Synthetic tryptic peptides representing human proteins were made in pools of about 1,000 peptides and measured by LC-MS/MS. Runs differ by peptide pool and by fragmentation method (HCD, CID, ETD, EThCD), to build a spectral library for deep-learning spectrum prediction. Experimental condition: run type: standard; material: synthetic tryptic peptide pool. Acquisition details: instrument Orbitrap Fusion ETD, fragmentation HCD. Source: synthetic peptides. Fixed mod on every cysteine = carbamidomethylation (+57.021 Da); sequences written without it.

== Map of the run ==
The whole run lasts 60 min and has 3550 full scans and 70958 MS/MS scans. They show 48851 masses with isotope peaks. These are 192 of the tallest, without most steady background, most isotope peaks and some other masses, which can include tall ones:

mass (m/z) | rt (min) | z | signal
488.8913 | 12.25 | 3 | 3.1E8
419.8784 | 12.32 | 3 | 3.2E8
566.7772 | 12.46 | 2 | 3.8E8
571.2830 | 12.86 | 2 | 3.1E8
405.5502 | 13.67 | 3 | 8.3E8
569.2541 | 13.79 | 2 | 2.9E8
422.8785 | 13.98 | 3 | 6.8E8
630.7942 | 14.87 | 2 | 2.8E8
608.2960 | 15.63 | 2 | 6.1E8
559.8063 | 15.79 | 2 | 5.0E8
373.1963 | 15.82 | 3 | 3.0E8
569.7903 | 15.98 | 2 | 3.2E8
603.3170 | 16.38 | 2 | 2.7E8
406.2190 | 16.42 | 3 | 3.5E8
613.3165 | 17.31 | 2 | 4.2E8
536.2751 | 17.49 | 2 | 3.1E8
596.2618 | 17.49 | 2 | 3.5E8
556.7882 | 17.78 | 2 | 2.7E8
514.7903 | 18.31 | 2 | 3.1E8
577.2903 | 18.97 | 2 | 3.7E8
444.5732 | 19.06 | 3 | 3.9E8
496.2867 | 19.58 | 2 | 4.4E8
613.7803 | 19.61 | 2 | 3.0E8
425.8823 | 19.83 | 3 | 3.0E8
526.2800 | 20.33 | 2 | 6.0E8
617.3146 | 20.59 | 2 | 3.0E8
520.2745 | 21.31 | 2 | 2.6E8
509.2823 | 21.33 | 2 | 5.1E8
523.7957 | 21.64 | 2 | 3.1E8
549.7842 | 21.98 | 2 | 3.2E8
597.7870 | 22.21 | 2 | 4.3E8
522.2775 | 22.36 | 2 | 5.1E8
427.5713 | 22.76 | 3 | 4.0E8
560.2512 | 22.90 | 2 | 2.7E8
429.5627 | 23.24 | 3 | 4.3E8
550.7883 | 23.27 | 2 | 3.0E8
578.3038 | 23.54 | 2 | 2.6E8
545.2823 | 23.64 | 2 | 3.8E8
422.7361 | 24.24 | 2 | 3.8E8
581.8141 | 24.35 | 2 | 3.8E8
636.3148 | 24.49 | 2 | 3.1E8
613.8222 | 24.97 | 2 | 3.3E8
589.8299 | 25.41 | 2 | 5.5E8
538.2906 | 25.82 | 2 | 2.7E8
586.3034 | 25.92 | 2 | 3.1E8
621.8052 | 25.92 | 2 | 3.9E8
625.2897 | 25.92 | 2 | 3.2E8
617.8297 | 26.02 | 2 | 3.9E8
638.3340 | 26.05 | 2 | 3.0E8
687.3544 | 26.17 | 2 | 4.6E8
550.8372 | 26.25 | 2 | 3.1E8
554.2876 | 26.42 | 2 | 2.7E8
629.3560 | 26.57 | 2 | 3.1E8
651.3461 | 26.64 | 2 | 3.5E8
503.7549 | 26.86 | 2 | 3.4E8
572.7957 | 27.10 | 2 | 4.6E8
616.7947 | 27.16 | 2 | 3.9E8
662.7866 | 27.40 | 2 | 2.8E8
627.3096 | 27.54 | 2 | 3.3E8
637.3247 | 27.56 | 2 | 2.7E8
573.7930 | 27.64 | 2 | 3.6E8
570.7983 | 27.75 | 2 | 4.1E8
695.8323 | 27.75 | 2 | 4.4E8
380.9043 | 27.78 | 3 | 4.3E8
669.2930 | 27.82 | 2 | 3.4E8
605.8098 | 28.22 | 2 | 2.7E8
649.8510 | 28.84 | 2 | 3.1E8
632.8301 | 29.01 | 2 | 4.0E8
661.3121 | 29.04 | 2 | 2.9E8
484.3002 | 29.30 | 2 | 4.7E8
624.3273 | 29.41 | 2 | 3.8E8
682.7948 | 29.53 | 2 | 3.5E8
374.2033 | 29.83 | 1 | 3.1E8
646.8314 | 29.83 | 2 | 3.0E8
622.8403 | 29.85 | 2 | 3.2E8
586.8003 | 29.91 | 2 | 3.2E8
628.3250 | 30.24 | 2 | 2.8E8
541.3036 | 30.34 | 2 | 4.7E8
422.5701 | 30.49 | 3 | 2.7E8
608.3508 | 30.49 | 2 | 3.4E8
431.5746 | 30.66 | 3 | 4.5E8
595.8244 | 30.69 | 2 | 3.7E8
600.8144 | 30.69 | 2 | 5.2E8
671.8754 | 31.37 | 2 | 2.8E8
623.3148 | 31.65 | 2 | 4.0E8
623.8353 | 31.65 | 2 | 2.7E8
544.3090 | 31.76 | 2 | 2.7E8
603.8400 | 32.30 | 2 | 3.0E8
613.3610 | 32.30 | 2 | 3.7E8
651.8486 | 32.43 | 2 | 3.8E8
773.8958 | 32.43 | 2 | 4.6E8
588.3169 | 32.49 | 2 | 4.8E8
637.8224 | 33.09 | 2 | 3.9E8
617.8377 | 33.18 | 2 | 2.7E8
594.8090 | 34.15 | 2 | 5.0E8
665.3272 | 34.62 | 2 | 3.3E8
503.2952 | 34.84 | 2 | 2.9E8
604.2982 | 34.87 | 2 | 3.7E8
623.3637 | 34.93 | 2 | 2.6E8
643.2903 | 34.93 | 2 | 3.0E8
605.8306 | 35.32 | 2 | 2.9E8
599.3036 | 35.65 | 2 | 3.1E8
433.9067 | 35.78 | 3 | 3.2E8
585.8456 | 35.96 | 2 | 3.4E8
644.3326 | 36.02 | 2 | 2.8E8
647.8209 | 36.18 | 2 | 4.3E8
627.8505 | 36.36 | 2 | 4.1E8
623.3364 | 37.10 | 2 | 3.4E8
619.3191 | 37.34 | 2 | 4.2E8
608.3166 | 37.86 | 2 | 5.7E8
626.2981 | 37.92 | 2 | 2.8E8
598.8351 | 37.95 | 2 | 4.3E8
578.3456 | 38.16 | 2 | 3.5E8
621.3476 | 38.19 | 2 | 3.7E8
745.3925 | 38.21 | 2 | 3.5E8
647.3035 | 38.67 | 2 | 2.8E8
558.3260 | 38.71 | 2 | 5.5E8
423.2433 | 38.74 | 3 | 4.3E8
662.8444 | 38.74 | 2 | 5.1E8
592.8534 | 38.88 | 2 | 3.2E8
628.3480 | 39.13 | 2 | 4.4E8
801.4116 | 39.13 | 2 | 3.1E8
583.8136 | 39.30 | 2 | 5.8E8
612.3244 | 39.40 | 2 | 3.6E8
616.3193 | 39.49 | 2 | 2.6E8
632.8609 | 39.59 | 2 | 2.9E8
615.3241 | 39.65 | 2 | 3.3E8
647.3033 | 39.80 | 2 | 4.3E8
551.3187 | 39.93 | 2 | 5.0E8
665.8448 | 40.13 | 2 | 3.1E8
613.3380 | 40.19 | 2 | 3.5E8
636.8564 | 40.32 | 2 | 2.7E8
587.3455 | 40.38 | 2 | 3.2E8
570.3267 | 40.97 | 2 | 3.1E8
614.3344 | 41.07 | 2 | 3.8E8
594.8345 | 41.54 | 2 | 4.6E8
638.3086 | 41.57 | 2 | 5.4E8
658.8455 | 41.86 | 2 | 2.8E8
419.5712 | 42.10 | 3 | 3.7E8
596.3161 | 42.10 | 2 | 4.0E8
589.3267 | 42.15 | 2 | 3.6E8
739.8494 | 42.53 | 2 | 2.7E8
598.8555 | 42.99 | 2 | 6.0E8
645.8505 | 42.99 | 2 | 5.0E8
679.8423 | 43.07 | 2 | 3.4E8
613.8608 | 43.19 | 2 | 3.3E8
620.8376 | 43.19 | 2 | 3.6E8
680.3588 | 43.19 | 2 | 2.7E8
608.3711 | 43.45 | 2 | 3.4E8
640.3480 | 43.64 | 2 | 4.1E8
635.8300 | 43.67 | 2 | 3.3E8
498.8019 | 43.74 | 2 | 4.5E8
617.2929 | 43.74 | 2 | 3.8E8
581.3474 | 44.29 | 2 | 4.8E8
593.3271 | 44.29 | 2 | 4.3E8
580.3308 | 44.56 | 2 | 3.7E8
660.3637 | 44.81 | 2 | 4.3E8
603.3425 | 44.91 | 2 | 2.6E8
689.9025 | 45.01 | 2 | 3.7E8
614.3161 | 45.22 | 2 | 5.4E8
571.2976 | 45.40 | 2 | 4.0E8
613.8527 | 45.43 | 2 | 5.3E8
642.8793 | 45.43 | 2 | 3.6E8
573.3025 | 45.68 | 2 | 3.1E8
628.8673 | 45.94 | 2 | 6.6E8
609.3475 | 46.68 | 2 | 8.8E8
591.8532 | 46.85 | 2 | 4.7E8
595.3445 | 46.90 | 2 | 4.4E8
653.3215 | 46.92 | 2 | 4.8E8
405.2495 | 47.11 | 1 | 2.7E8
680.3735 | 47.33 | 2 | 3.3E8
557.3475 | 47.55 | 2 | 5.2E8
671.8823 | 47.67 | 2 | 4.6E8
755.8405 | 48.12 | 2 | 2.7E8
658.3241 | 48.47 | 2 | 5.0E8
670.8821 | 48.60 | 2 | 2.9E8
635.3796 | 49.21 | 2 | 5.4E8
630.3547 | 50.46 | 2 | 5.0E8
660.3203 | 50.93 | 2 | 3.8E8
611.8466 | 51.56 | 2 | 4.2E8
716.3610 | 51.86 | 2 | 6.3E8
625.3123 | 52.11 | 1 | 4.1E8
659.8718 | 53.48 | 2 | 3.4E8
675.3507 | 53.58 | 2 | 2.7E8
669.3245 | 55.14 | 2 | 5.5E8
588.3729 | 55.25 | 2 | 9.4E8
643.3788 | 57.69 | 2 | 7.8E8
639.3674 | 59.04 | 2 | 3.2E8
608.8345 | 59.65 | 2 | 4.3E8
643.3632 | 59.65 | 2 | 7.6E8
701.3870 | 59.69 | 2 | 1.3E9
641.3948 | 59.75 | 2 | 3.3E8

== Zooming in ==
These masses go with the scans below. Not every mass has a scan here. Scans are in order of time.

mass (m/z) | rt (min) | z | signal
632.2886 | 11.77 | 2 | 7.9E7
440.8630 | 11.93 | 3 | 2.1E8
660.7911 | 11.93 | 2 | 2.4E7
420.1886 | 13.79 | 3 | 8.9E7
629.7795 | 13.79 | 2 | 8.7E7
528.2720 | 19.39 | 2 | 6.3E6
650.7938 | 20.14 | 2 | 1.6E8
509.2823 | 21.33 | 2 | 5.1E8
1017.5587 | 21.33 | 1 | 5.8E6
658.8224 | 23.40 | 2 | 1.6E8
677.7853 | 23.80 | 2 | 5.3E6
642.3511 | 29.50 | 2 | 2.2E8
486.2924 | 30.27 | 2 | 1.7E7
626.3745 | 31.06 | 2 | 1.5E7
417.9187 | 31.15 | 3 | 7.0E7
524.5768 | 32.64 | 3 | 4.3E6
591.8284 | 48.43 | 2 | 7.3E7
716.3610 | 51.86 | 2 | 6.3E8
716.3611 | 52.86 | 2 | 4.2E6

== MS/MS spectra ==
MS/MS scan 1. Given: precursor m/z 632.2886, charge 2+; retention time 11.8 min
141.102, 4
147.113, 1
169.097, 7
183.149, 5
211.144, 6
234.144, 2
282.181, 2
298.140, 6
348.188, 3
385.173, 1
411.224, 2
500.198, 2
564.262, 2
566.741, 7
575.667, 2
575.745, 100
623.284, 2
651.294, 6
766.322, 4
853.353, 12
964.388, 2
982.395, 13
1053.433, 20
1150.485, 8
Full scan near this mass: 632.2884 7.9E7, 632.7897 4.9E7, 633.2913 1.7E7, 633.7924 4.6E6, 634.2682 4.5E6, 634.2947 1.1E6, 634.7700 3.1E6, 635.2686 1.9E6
Leading candidate: IPAESDSSENSK
Confidence: 0.99
Runners-up: n/a
Matched peaks: 575.745 is y11²⁺ | 1053.433 is y10 | 982.395 is y9 | 853.353 is y8 | 1150.485 is y11 | 169.097 is int. PA | 566.741 is y11-H2O²⁺ | 298.140 is int. PAE | 651.294 is y6 | 211.144 is b2 | 183.149 is a2 | 141.102 is int. PA-CO | 766.322 is y7 | 348.188 is y3 | 500.198 is int. PAESD | 411.224 is b4 | 282.181 is b3 | 234.144 is y2 | 564.262 is y5 | 623.284 is precursor-H2O²⁺ | 964.388 is y9-H2O | 385.173 is int. PAES | 147.113 is y1

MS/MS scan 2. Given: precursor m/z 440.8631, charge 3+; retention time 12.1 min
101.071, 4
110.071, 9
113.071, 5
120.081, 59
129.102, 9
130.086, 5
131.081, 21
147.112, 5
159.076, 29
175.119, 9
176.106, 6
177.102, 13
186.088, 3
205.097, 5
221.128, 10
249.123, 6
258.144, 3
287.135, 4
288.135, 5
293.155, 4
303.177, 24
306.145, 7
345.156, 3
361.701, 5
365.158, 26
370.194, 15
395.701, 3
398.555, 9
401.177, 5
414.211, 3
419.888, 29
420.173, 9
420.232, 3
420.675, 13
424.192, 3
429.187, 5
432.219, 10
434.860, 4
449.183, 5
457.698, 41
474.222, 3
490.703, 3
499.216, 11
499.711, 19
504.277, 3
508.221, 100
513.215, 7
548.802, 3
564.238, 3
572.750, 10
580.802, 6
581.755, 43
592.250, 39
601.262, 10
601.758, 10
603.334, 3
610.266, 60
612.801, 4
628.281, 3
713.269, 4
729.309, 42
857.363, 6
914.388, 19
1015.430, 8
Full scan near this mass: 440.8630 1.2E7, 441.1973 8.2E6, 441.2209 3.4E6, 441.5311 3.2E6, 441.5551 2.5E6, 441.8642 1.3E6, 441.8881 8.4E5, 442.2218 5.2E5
Leading candidate: TGFTGQHCEQR
Confidence: 0.99
Runners-up: n/a
Matched peaks: 508.221 is y8²⁺ | 610.266 is y10²⁺ | 120.081 is imm(F) | 581.755 is y9²⁺ | 457.698 is y7²⁺ | 159.076 is b2 | 303.177 is y2 | 131.081 is a2 | 499.711 is y8-NH3²⁺ | 914.388 is y7 | 177.102 is int. GF-CO | 420.675 is y6-NH3²⁺ | 499.216 is y8-H2O²⁺ | 601.758 is y10-NH3²⁺ | 601.262 is y10-H2O²⁺ | 432.219 is y3 | 572.750 is y9-H2O²⁺ | 221.128 is int. FT-CO | 110.071 is imm(H) | 175.119 is y1 | 1015.430 is y8 | 306.145 is b3 | 857.363 is y6 | 249.123 is int. FT | 205.097 is int. GF | 429.187 is y6²⁺ | 288.135 is b3-H2O | 449.183 is y7-NH3²⁺ | 434.860 is precursor-H2O³⁺ | 101.071 is imm(Q) | 287.135 is int. TGQ | 414.211 is y3-H2O | 424.192 is int. TGQH | 186.088 is int. GQ

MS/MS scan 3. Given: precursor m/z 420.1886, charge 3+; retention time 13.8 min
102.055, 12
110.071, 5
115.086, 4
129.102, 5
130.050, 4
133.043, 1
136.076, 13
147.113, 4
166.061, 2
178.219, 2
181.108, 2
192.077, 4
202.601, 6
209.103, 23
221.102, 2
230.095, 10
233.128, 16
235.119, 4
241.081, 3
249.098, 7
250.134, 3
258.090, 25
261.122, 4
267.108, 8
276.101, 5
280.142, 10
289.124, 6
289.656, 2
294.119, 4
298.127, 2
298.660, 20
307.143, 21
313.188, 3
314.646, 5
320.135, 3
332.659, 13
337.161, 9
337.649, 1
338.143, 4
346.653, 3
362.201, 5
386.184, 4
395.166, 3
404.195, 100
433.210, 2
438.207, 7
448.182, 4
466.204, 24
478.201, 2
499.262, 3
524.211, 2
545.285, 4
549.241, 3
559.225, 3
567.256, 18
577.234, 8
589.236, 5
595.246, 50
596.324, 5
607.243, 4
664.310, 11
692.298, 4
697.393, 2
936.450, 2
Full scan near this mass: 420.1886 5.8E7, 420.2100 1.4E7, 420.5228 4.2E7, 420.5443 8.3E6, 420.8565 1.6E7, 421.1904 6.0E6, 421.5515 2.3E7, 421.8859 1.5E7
Leading candidate: AHAGEEPYPCK
Confidence: 0.99
Runners-up: n/a
Matched peaks: 404.195 is y3 | 595.246 is b6 | 258.090 is int. PC | 466.204 is b5 | 209.103 is b2 | 307.143 is y2 | 567.256 is y4 | 233.128 is int. PY-CO | 136.076 is imm(Y) | 332.659 is y5²⁺ | 102.055 is imm(E) | 664.310 is y5 | 230.095 is int. PC-CO | 280.142 is b3 | 337.161 is b4 | 577.234 is b6-H2O | 438.207 is a5 | 289.124 is b6-H2O²⁺ | 202.601 is y3²⁺ | 110.071 is imm(H) | 129.102 is y1-H2O | 261.122 is int. PY | 147.113 is y1 | 692.298 is b7 | 386.184 is y3-H2O | 395.166 is int. HAGE | 549.241 is y4-H2O | 346.653 is b7²⁺ | 181.108 is a2 | 298.127 is b6²⁺ | 133.043 is imm(C(cam)) | 337.649 is b7-H2O²⁺

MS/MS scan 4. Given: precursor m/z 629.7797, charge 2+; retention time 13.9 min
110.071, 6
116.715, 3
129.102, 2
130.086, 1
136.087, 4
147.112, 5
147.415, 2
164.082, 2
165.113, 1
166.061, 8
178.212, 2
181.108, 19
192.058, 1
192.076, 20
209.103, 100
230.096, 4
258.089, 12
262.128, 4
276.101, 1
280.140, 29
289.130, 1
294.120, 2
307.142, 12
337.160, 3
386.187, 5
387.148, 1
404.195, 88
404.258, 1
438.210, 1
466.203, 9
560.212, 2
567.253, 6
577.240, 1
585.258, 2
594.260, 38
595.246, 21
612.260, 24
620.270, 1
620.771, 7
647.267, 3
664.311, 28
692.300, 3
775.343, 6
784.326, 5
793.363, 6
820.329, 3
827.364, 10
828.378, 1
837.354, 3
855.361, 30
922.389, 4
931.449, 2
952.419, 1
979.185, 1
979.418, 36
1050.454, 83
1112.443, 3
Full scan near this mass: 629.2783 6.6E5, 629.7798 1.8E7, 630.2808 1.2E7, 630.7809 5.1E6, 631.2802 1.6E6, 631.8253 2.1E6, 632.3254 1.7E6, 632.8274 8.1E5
Same neutral mass as scan 3, in a different charge state and at about the same time. Recurring here: that scan's b5, b6, b7, y1, y2, y3, y4 and y5.
Leading candidate: AHAGEEPYPCK
Confidence: 0.99
Runners-up: n/a
Matched peaks: 209.103 is b2 | 404.195 is y3 | 1050.454 is y9 | 594.260 is y10²⁺ | 979.418 is y8 | 855.361 is b8 | 280.140 is b3 | 664.311 is y5 | 595.246 is b6 | 181.108 is a2 | 307.142 is y2 | 258.089 is int. PC | 827.364 is a8 | 466.203 is b5 | 620.771 is precursor-H2O²⁺ | 567.253 is y4 | 110.071 is imm(H) | 775.343 is y6-H2O | 147.112 is y1 | 386.187 is y3-H2O | 230.096 is int. PC-CO | 262.128 is b3-H2O | 922.389 is y7 | 692.300 is b7 | 1112.443 is b10 | 837.354 is b8-H2O | 337.160 is b4 | 129.102 is y1-H2O | 585.258 is y10-H2O²⁺ | 438.210 is a5 | 130.086 is y1-NH3 | 387.148 is int. AGEE | 289.130 is y2-H2O | 952.419 is b9 | 577.240 is b6-H2O | 828.378 is a8+i

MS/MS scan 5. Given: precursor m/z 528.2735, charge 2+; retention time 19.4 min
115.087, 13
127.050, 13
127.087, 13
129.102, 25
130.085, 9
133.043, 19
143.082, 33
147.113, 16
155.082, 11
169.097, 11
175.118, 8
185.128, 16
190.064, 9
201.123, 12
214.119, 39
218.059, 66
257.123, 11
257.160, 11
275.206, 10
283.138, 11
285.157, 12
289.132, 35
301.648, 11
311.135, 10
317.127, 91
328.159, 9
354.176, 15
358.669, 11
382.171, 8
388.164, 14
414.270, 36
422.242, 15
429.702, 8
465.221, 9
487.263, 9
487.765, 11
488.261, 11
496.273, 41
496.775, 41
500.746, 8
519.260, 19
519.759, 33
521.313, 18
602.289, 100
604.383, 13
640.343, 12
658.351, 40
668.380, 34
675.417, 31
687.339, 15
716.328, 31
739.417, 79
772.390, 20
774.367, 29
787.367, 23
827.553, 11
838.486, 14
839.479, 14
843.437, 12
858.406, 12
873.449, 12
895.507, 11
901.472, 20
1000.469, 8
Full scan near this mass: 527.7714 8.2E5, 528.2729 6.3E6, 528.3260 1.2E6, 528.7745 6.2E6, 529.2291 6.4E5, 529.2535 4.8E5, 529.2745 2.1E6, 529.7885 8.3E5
Leading candidate: CGVAFVM[Oxidation]KK
Confidence: 0.99
Runners-up: n/a
Matched peaks: 317.127 is b3 | 739.417 is y6 | 218.059 is b2 | 496.775 is precursor-CH4SO²⁺+i | 496.273 is precursor-CH4SO²⁺ | 289.132 is a3 | 668.380 is y5 | 519.759 is precursor-NH3²⁺ | 675.417 is y6-CH4SO | 129.102 is y1-H2O | 133.043 is a1 | 521.313 is y4 | 147.113 is y1 | 422.242 is y3 | 839.479 is y7+i | 838.486 is y7 | 388.164 is b4 | 604.383 is y5-CH4SO | 895.507 is y8 | 275.206 is y2 | 465.221 is int. AFVM[Oxidation] | 190.064 is a2 | 130.085 is y1-NH3

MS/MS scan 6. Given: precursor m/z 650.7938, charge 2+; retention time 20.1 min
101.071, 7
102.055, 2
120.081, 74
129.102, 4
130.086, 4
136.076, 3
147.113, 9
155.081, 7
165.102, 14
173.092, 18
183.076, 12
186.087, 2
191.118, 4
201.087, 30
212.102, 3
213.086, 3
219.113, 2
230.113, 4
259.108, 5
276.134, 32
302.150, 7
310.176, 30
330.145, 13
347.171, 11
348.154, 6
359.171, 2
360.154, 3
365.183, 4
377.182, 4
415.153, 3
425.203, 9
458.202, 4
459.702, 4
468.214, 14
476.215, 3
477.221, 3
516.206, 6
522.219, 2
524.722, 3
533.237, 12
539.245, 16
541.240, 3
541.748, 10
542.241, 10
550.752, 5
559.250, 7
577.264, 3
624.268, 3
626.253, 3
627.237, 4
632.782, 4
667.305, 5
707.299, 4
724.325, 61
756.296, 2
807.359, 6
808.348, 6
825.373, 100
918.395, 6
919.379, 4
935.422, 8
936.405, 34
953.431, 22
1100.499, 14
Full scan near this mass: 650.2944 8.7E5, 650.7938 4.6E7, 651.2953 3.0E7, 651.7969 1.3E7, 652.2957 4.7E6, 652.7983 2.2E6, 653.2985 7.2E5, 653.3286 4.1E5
Leading candidate: EAFQTGQNDYK
Confidence: 0.99
Runners-up: n/a
Matched peaks: 825.373 is y7 | 120.081 is imm(F) | 724.325 is y6 | 936.405 is y8-NH3 | 276.134 is int. FQ | 201.087 is b2 | 310.176 is y2 | 953.431 is y8 | 173.092 is a2 | 539.245 is y4 | 1100.499 is y9 | 468.214 is y8-H2O²⁺ | 330.145 is b3-H2O | 183.076 is b2-H2O | 347.171 is int. AFQ | 542.241 is y9-NH3²⁺ | 541.748 is y9-H2O²⁺ | 147.113 is y1 | 425.203 is y3 | 935.422 is y8-H2O | 101.071 is imm(Q) | 559.250 is b5-H2O | 808.348 is y7-NH3 | 348.154 is b3 | 807.359 is y7-H2O | 667.305 is y5 | 550.752 is y9²⁺ | 129.102 is y1-H2O | 707.299 is y6-NH3 | 377.182 is int. FQT | 458.202 is b4-H2O | 191.118 is int. AF-CO | 130.086 is y1-NH3 | 230.113 is int. QT | 477.221 is y8²⁺ | 577.264 is b5 | 212.102 is int. QT-H2O | 136.076 is imm(Y) | 415.153 is int. GQND | 476.215 is b4 | 522.219 is y4-NH3 | 186.087 is int. GQ | 219.113 is int. AF | 102.055 is a1 | 359.171 is int. FQT-H2O

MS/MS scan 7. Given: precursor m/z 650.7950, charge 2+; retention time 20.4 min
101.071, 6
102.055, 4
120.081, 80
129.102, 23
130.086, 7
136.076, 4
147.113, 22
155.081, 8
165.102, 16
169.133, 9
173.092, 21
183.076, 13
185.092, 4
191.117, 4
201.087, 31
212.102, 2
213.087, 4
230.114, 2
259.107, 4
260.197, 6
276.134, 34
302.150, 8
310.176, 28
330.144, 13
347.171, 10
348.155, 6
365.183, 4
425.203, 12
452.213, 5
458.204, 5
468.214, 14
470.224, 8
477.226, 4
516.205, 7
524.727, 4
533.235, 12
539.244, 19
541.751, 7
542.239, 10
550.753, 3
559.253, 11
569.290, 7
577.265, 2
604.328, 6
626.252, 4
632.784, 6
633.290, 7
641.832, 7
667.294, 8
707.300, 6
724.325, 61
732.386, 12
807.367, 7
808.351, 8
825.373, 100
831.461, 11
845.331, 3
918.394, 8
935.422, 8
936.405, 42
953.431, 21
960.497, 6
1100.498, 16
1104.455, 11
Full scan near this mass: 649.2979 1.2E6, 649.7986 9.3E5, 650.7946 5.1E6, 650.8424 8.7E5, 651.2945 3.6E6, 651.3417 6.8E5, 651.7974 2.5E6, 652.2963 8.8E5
The same precursor as scan 6 and at about the same time. Shared peaks include scan 6's y2, y3, y4, y6, y7, y8, y9 and y9²⁺.
Leading candidate: EAFQTGQNDYK
Confidence: 0.99
Runners-up: n/a
Matched peaks: 825.373 is y7 | 120.081 is imm(F) | 724.325 is y6 | 936.405 is y8-NH3 | 276.134 is int. FQ | 201.087 is b2 | 310.176 is y2 | 129.102 is y1-H2O | 147.113 is y1 | 953.431 is y8 | 173.092 is a2 | 539.244 is y4 | 1100.498 is y9 | 468.214 is y8-H2O²⁺ | 183.076 is b2-H2O | 330.144 is b3-H2O | 425.203 is y3 | 559.253 is b5-H2O | 347.171 is int. AFQ | 542.239 is y9-NH3²⁺ | 935.422 is y8-H2O | 808.351 is y7-NH3 | 130.086 is y1-NH3 | 807.367 is y7-H2O | 541.751 is y9-H2O²⁺ | 707.300 is y6-NH3 | 348.155 is b3 | 101.071 is imm(Q) | 458.204 is b4-H2O | 102.055 is a1 | 136.076 is imm(Y) | 550.753 is y9²⁺ | 212.102 is int. QT-H2O | 577.265 is b5 | 230.114 is int. QT

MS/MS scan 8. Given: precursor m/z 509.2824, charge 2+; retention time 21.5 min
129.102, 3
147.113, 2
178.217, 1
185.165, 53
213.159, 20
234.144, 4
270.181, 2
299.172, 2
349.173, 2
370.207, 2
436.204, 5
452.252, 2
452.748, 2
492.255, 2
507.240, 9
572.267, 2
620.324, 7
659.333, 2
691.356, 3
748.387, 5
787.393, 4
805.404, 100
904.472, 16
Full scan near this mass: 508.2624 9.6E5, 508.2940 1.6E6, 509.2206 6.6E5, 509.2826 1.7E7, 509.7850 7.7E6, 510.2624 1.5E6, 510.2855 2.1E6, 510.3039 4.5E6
Leading candidate: IVGGALASDSK
Confidence: 0.99
Runners-up: n/a
Matched peaks: 805.404 is y9 | 185.165 is a2 | 213.159 is b2 | 904.472 is y10 | 507.240 is y5 | 620.324 is y6 | 436.204 is y4 | 748.387 is y8 | 234.144 is y2 | 787.393 is y9-H2O | 129.102 is y1-H2O | 691.356 is y7 | 299.172 is int. GGAL | 349.173 is y3 | 147.113 is y1 | 270.181 is b3

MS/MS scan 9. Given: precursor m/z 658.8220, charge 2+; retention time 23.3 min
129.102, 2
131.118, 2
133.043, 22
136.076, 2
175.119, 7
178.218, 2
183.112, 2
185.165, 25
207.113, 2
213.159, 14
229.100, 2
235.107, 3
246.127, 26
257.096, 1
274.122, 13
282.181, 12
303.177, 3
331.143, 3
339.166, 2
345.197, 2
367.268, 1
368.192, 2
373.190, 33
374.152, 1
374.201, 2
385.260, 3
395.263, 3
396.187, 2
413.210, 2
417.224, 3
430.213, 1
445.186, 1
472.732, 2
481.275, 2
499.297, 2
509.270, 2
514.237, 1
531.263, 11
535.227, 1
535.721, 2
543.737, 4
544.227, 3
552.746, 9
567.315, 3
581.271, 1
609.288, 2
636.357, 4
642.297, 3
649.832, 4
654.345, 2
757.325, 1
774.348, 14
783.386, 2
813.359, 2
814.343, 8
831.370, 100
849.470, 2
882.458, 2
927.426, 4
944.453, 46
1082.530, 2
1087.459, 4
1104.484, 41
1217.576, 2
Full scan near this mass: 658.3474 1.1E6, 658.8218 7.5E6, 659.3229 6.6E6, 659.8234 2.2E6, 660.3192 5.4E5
Leading candidate: VLCIGNENNQR
Confidence: 0.99
Runners-up: n/a
Matched peaks: 831.370 is y7 | 944.453 is y8 | 1104.484 is y9 | 373.190 is b3 | 246.127 is int. LC-CO | 185.165 is a2 | 133.043 is imm(C(cam)) | 213.159 is b2 | 774.348 is y6 | 274.122 is int. LC | 531.263 is y4 | 552.746 is y9²⁺ | 814.343 is y7-NH3 | 175.119 is y1 | 1087.459 is y9-NH3 | 927.426 is y8-NH3 | 543.737 is y9-H2O²⁺ | 303.177 is y2 | 544.227 is y9-NH3²⁺ | 417.224 is y3 | 642.297 is y5-H2O | 331.143 is int. CIG | 609.288 is y10²⁺ | 345.197 is a3 | 472.732 is y8²⁺ | 1217.576 is y10 | 813.359 is y7-H2O | 514.237 is y4-NH3 | 445.186 is int. CIGN | 757.325 is y6-NH3

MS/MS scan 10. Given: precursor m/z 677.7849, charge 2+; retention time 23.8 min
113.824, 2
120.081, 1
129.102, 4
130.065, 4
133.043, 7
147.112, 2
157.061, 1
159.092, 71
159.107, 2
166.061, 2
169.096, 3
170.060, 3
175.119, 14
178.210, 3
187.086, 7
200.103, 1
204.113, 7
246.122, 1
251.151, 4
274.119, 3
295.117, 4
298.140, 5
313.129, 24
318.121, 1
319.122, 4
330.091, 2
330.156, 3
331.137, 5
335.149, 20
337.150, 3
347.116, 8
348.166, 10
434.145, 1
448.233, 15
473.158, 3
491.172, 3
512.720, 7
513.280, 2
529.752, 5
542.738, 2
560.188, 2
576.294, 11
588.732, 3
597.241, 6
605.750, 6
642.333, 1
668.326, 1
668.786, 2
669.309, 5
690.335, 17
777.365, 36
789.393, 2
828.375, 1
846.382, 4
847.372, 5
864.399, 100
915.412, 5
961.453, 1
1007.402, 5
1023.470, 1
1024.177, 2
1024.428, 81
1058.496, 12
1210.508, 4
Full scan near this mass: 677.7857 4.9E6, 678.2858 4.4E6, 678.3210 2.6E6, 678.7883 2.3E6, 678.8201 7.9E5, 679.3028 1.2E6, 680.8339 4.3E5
Leading candidate: GSWCSSNQLCR
Confidence: 0.99
Runners-up: n/a
Matched peaks: 864.399 is y7 | 1024.428 is y8 | 159.092 is imm(W) | 777.365 is y6 | 313.129 is b3-H2O | 335.149 is y2 | 690.335 is y5 | 448.233 is y3 | 175.119 is y1 | 576.294 is y4 | 347.116 is int. WC | 133.043 is imm(C(cam)) | 512.720 is y8²⁺ | 597.241 is y9-NH3²⁺ | 331.137 is b3 | 1007.402 is y8-NH3 | 847.372 is y7-NH3 | 319.122 is int. WC-CO | 846.382 is y7-H2O | 1210.508 is y9 | 473.158 is b4-H2O | 491.172 is b4 | 274.119 is int. SW | 560.188 is b5-H2O | 668.786 is precursor-H2O²⁺ | 246.122 is int. SW-CO | 434.145 is int. SWC | 318.121 is y2-NH3

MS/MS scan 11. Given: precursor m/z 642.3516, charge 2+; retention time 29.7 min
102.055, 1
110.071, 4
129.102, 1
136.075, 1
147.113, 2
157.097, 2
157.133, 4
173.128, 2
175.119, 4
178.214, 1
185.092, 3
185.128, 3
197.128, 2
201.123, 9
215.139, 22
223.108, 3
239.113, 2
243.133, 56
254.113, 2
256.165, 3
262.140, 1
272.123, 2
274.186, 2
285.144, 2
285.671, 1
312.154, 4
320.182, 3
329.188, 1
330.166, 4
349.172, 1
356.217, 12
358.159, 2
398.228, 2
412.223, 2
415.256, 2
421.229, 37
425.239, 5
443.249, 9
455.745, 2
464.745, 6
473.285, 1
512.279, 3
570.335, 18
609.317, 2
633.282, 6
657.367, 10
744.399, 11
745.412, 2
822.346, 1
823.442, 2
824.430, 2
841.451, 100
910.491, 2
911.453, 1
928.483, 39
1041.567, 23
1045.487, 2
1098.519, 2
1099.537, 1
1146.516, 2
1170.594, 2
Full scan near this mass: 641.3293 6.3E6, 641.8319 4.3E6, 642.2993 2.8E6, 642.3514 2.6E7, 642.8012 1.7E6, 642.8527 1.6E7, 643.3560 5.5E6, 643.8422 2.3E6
Leading candidate: LELSPSSPAQVR
Confidence: 0.99
Runners-up: n/a
Matched peaks: 841.451 is y8 | 243.133 is b2 | 928.483 is y9 | 421.229 is y8²⁺ | 1041.567 is y10 | 215.139 is a2 | 570.335 is y5 | 356.217 is b3 | 744.399 is y7 | 657.367 is y6 | 201.123 is int. LS | 443.249 is b4 | 464.745 is y9²⁺ | 425.239 is b4-H2O | 312.154 is int. ELS-H2O | 330.166 is int. ELS | 175.119 is y1 | 185.092 is int. SP | 512.279 is y10-H2O²⁺ | 320.182 is y6-H2O²⁺ | 173.128 is int. LS-CO | 254.113 is int. SPS-H2O | 824.430 is y8-NH3 | 415.256 is a4 | 272.123 is int. SPS | 157.097 is int. SP-CO | 455.745 is y9-H2O²⁺ | 412.223 is y8-H2O²⁺ | 823.442 is y8-H2O | 609.317 is b6-H2O | 274.186 is y2 | 745.412 is y7+i | 102.055 is imm(E) | 911.453 is y9-NH3 | 329.188 is y6²⁺ | 473.285 is y4

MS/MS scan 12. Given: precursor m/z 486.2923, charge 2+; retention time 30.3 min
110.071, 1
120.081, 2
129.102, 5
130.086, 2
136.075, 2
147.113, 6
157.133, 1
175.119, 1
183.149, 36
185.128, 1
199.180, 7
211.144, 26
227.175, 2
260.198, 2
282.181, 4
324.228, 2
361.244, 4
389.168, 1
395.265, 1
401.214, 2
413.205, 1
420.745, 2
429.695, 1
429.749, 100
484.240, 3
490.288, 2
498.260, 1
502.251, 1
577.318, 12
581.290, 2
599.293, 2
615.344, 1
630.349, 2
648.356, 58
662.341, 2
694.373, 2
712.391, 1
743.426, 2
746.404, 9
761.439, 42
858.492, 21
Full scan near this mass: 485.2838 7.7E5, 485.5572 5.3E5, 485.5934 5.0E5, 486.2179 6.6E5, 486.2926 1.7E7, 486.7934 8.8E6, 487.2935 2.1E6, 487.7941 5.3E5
Leading candidate: LPIASETLK
Confidence: 0.99
Runners-up: n/a
Matched peaks: 429.749 is y8²⁺ | 648.356 is y6 | 761.439 is y7 | 183.149 is a2 | 211.144 is b2 | 858.492 is y8 | 577.318 is y5 | 147.113 is y1 | 129.102 is y1-H2O | 282.181 is int. PIA | 361.244 is y3 | 130.086 is y1-NH3 | 420.745 is y8-H2O²⁺ | 260.198 is y2 | 630.349 is y6-H2O | 694.373 is b7-H2O | 743.426 is y7-H2O | 324.228 is b3 | 490.288 is y4 | 157.133 is int. IA-CO | 712.391 is b7 | 185.128 is int. IA | 395.265 is b4 | 498.260 is int. PIASE | 389.168 is int. ASET

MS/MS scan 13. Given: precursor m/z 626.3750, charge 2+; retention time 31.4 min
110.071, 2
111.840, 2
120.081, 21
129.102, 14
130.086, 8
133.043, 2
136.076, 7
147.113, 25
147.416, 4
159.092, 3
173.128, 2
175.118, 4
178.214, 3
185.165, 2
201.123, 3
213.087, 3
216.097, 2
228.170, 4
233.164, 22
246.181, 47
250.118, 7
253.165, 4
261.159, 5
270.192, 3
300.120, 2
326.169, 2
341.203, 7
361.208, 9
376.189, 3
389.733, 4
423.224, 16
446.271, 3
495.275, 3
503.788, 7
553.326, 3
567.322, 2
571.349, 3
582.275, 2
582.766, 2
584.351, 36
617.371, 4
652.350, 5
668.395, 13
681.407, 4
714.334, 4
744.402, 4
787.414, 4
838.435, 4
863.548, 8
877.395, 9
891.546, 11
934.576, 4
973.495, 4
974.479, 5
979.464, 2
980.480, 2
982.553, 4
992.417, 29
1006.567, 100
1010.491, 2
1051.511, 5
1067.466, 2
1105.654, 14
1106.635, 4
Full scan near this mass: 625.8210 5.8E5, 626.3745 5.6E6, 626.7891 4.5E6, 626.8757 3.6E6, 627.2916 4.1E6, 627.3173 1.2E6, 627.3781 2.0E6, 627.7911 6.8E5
Leading candidate: LRLSNPPIDVK
Confidence: 0.99
Runners-up: n/a
Matched peaks: 1006.567 is b9 | 246.181 is y2 | 584.351 is b5 | 147.113 is y1 | 423.224 is int. PPID | 129.102 is y1-H2O | 1105.654 is b10 | 668.395 is y6 | 891.546 is b8 | 361.208 is y3 | 130.086 is y1-NH3 | 863.548 is a8 | 341.203 is b6²⁺ | 503.788 is b9²⁺ | 982.553 is y9 | 389.733 is b7²⁺ | 228.170 is y2-H2O | 681.407 is b6 | 253.165 is b2-NH3 | 617.371 is precursor-H2O²⁺ | 495.275 is b9-NH3²⁺ | 201.123 is int. LS | 571.349 is y5 | 270.192 is b2 | 446.271 is b8²⁺ | 553.326 is b10²⁺ | 567.322 is b5-NH3 | 173.128 is int. LS-CO | 326.169 is int. PID

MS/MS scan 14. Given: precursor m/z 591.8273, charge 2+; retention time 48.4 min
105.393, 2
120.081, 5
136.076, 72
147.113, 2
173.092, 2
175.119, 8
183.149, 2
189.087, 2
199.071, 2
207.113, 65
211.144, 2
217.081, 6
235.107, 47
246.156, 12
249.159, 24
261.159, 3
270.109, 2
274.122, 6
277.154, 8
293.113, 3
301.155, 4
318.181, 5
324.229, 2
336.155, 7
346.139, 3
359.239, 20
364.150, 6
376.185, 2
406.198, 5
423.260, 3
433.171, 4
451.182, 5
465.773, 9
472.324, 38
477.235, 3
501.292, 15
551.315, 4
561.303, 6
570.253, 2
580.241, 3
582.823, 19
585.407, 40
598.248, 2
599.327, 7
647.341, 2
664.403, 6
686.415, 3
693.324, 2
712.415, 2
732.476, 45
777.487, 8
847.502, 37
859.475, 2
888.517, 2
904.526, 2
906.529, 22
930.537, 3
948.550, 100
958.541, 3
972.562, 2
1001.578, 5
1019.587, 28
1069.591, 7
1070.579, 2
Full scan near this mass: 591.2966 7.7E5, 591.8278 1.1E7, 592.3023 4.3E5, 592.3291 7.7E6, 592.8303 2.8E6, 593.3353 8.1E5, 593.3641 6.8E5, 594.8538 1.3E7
Leading candidate: YATDFLLLAR
Confidence: 0.99
Runners-up: n/a
Matched peaks: 948.550 is y8 | 136.076 is imm(Y) | 207.113 is a2 | 235.107 is b2 | 732.476 is y6 | 585.407 is y5 | 472.324 is y4 | 847.502 is y7 | 1019.587 is y9 | 359.239 is y3 | 582.823 is precursor-H2O²⁺ | 501.292 is y9-H2O²⁺ | 246.156 is y2 | 465.773 is y8-H2O²⁺ | 175.119 is y1 | 336.155 is b3 | 217.081 is int. TD | 364.150 is int. TDF | 1001.578 is y9-H2O | 451.182 is b4 | 120.081 is imm(F) | 433.171 is b4-H2O | 346.139 is int. TDF-H2O | 930.537 is y8-H2O | 477.235 is int. TDFL | 580.241 is b5-H2O | 261.159 is int. FL | 693.324 is b6-H2O | 173.092 is int. AT | 570.253 is a5 | 189.087 is int. TD-CO | 376.185 is int. DFL | 598.248 is b5 | 199.071 is int. TD-H2O

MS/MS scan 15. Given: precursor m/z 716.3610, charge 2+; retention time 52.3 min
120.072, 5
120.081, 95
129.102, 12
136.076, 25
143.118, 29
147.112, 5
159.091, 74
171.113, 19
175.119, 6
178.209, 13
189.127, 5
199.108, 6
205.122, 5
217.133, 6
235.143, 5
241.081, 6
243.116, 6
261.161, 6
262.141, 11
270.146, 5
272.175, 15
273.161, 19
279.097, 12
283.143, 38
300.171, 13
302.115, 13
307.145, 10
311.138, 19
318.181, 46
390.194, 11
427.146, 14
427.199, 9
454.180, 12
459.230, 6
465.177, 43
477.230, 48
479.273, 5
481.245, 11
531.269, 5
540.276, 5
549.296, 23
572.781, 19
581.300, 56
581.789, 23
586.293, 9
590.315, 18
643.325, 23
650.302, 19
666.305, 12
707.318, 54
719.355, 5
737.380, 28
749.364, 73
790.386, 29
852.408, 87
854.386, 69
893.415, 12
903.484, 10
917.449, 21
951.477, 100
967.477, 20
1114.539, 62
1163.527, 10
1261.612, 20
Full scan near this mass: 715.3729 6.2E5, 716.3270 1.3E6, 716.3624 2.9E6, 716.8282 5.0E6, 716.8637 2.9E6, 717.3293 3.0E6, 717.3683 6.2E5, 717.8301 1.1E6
Leading candidate: GLFYVDFLSQDK
Confidence: 0.99
Runners-up: n/a
Matched peaks: 951.477 is y8 | 120.081 is imm(F) | 852.408 is y7 | 1114.539 is y9 | 477.230 is y4 | 318.181 is b3 | 283.143 is int. FY-CO | 143.118 is a2 | 737.380 is y6 | 136.076 is imm(Y) | 1261.612 is y10 | 311.138 is int. FY | 171.113 is b2 | 590.315 is y5 | 300.171 is b3-H2O | 129.102 is y1-H2O | 390.194 is y3 | 262.141 is y2 | 481.245 is b4 | 261.161 is int. LF | 147.112 is y1

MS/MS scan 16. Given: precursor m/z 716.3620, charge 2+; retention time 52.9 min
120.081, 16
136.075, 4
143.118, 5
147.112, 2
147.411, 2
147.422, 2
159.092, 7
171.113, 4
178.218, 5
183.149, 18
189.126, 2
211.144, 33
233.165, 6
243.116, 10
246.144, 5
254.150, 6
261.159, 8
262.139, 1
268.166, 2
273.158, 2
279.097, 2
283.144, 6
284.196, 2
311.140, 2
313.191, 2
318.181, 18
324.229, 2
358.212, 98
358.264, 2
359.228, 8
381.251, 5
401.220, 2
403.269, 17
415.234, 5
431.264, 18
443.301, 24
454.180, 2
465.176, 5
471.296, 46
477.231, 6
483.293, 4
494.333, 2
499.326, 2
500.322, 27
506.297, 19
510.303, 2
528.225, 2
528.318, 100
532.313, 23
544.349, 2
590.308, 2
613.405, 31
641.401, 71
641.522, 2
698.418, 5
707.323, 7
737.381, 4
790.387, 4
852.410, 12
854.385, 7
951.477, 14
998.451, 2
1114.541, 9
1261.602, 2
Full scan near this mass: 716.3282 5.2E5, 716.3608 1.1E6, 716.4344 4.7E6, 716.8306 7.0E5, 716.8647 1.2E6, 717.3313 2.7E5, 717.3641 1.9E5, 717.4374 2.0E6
The same precursor as scan 15. Recurring here: scan 15's y2, y4, y5, y6, y7, y8, y9 and y10.
Leading candidate: GLFYVDFLSQDK
Confidence: 0.90
Runners-up: n/a
Matched peaks: 318.181 is b3 | 120.081 is imm(F) | 951.477 is y8 | 852.410 is y7 | 1114.541 is y9 | 477.231 is y4 | 143.118 is a2 | 171.113 is b2 | 136.075 is imm(Y) | 737.381 is y6 | 1261.602 is y10 | 147.112 is y1 | 590.308 is y5 | 262.139 is y2

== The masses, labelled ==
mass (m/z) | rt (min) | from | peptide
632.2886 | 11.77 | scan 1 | IPAESDSSENSK
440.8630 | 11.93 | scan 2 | TGFTGQHCEQR
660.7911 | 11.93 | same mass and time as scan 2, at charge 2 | TGFTGQHCEQR
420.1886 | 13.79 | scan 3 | AHAGEEPYPCK
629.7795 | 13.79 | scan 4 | AHAGEEPYPCK
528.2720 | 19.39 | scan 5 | CGVAFVM[Oxidation]KK
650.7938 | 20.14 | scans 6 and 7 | EAFQTGQNDYK
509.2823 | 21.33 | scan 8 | IVGGALASDSK
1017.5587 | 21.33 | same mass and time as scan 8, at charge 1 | IVGGALASDSK
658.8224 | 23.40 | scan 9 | VLCIGNENNQR
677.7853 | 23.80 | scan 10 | GSWCSSNQLCR
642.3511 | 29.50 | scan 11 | LELSPSSPAQVR
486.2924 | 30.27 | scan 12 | LPIASETLK
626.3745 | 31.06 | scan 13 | LRLSNPPIDVK
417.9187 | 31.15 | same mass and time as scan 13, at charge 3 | LRLSNPPIDVK
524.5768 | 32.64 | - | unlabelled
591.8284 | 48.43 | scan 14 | YATDFLLLAR
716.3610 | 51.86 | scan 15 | GLFYVDFLSQDK
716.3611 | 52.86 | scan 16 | GLFYVDFLSQDK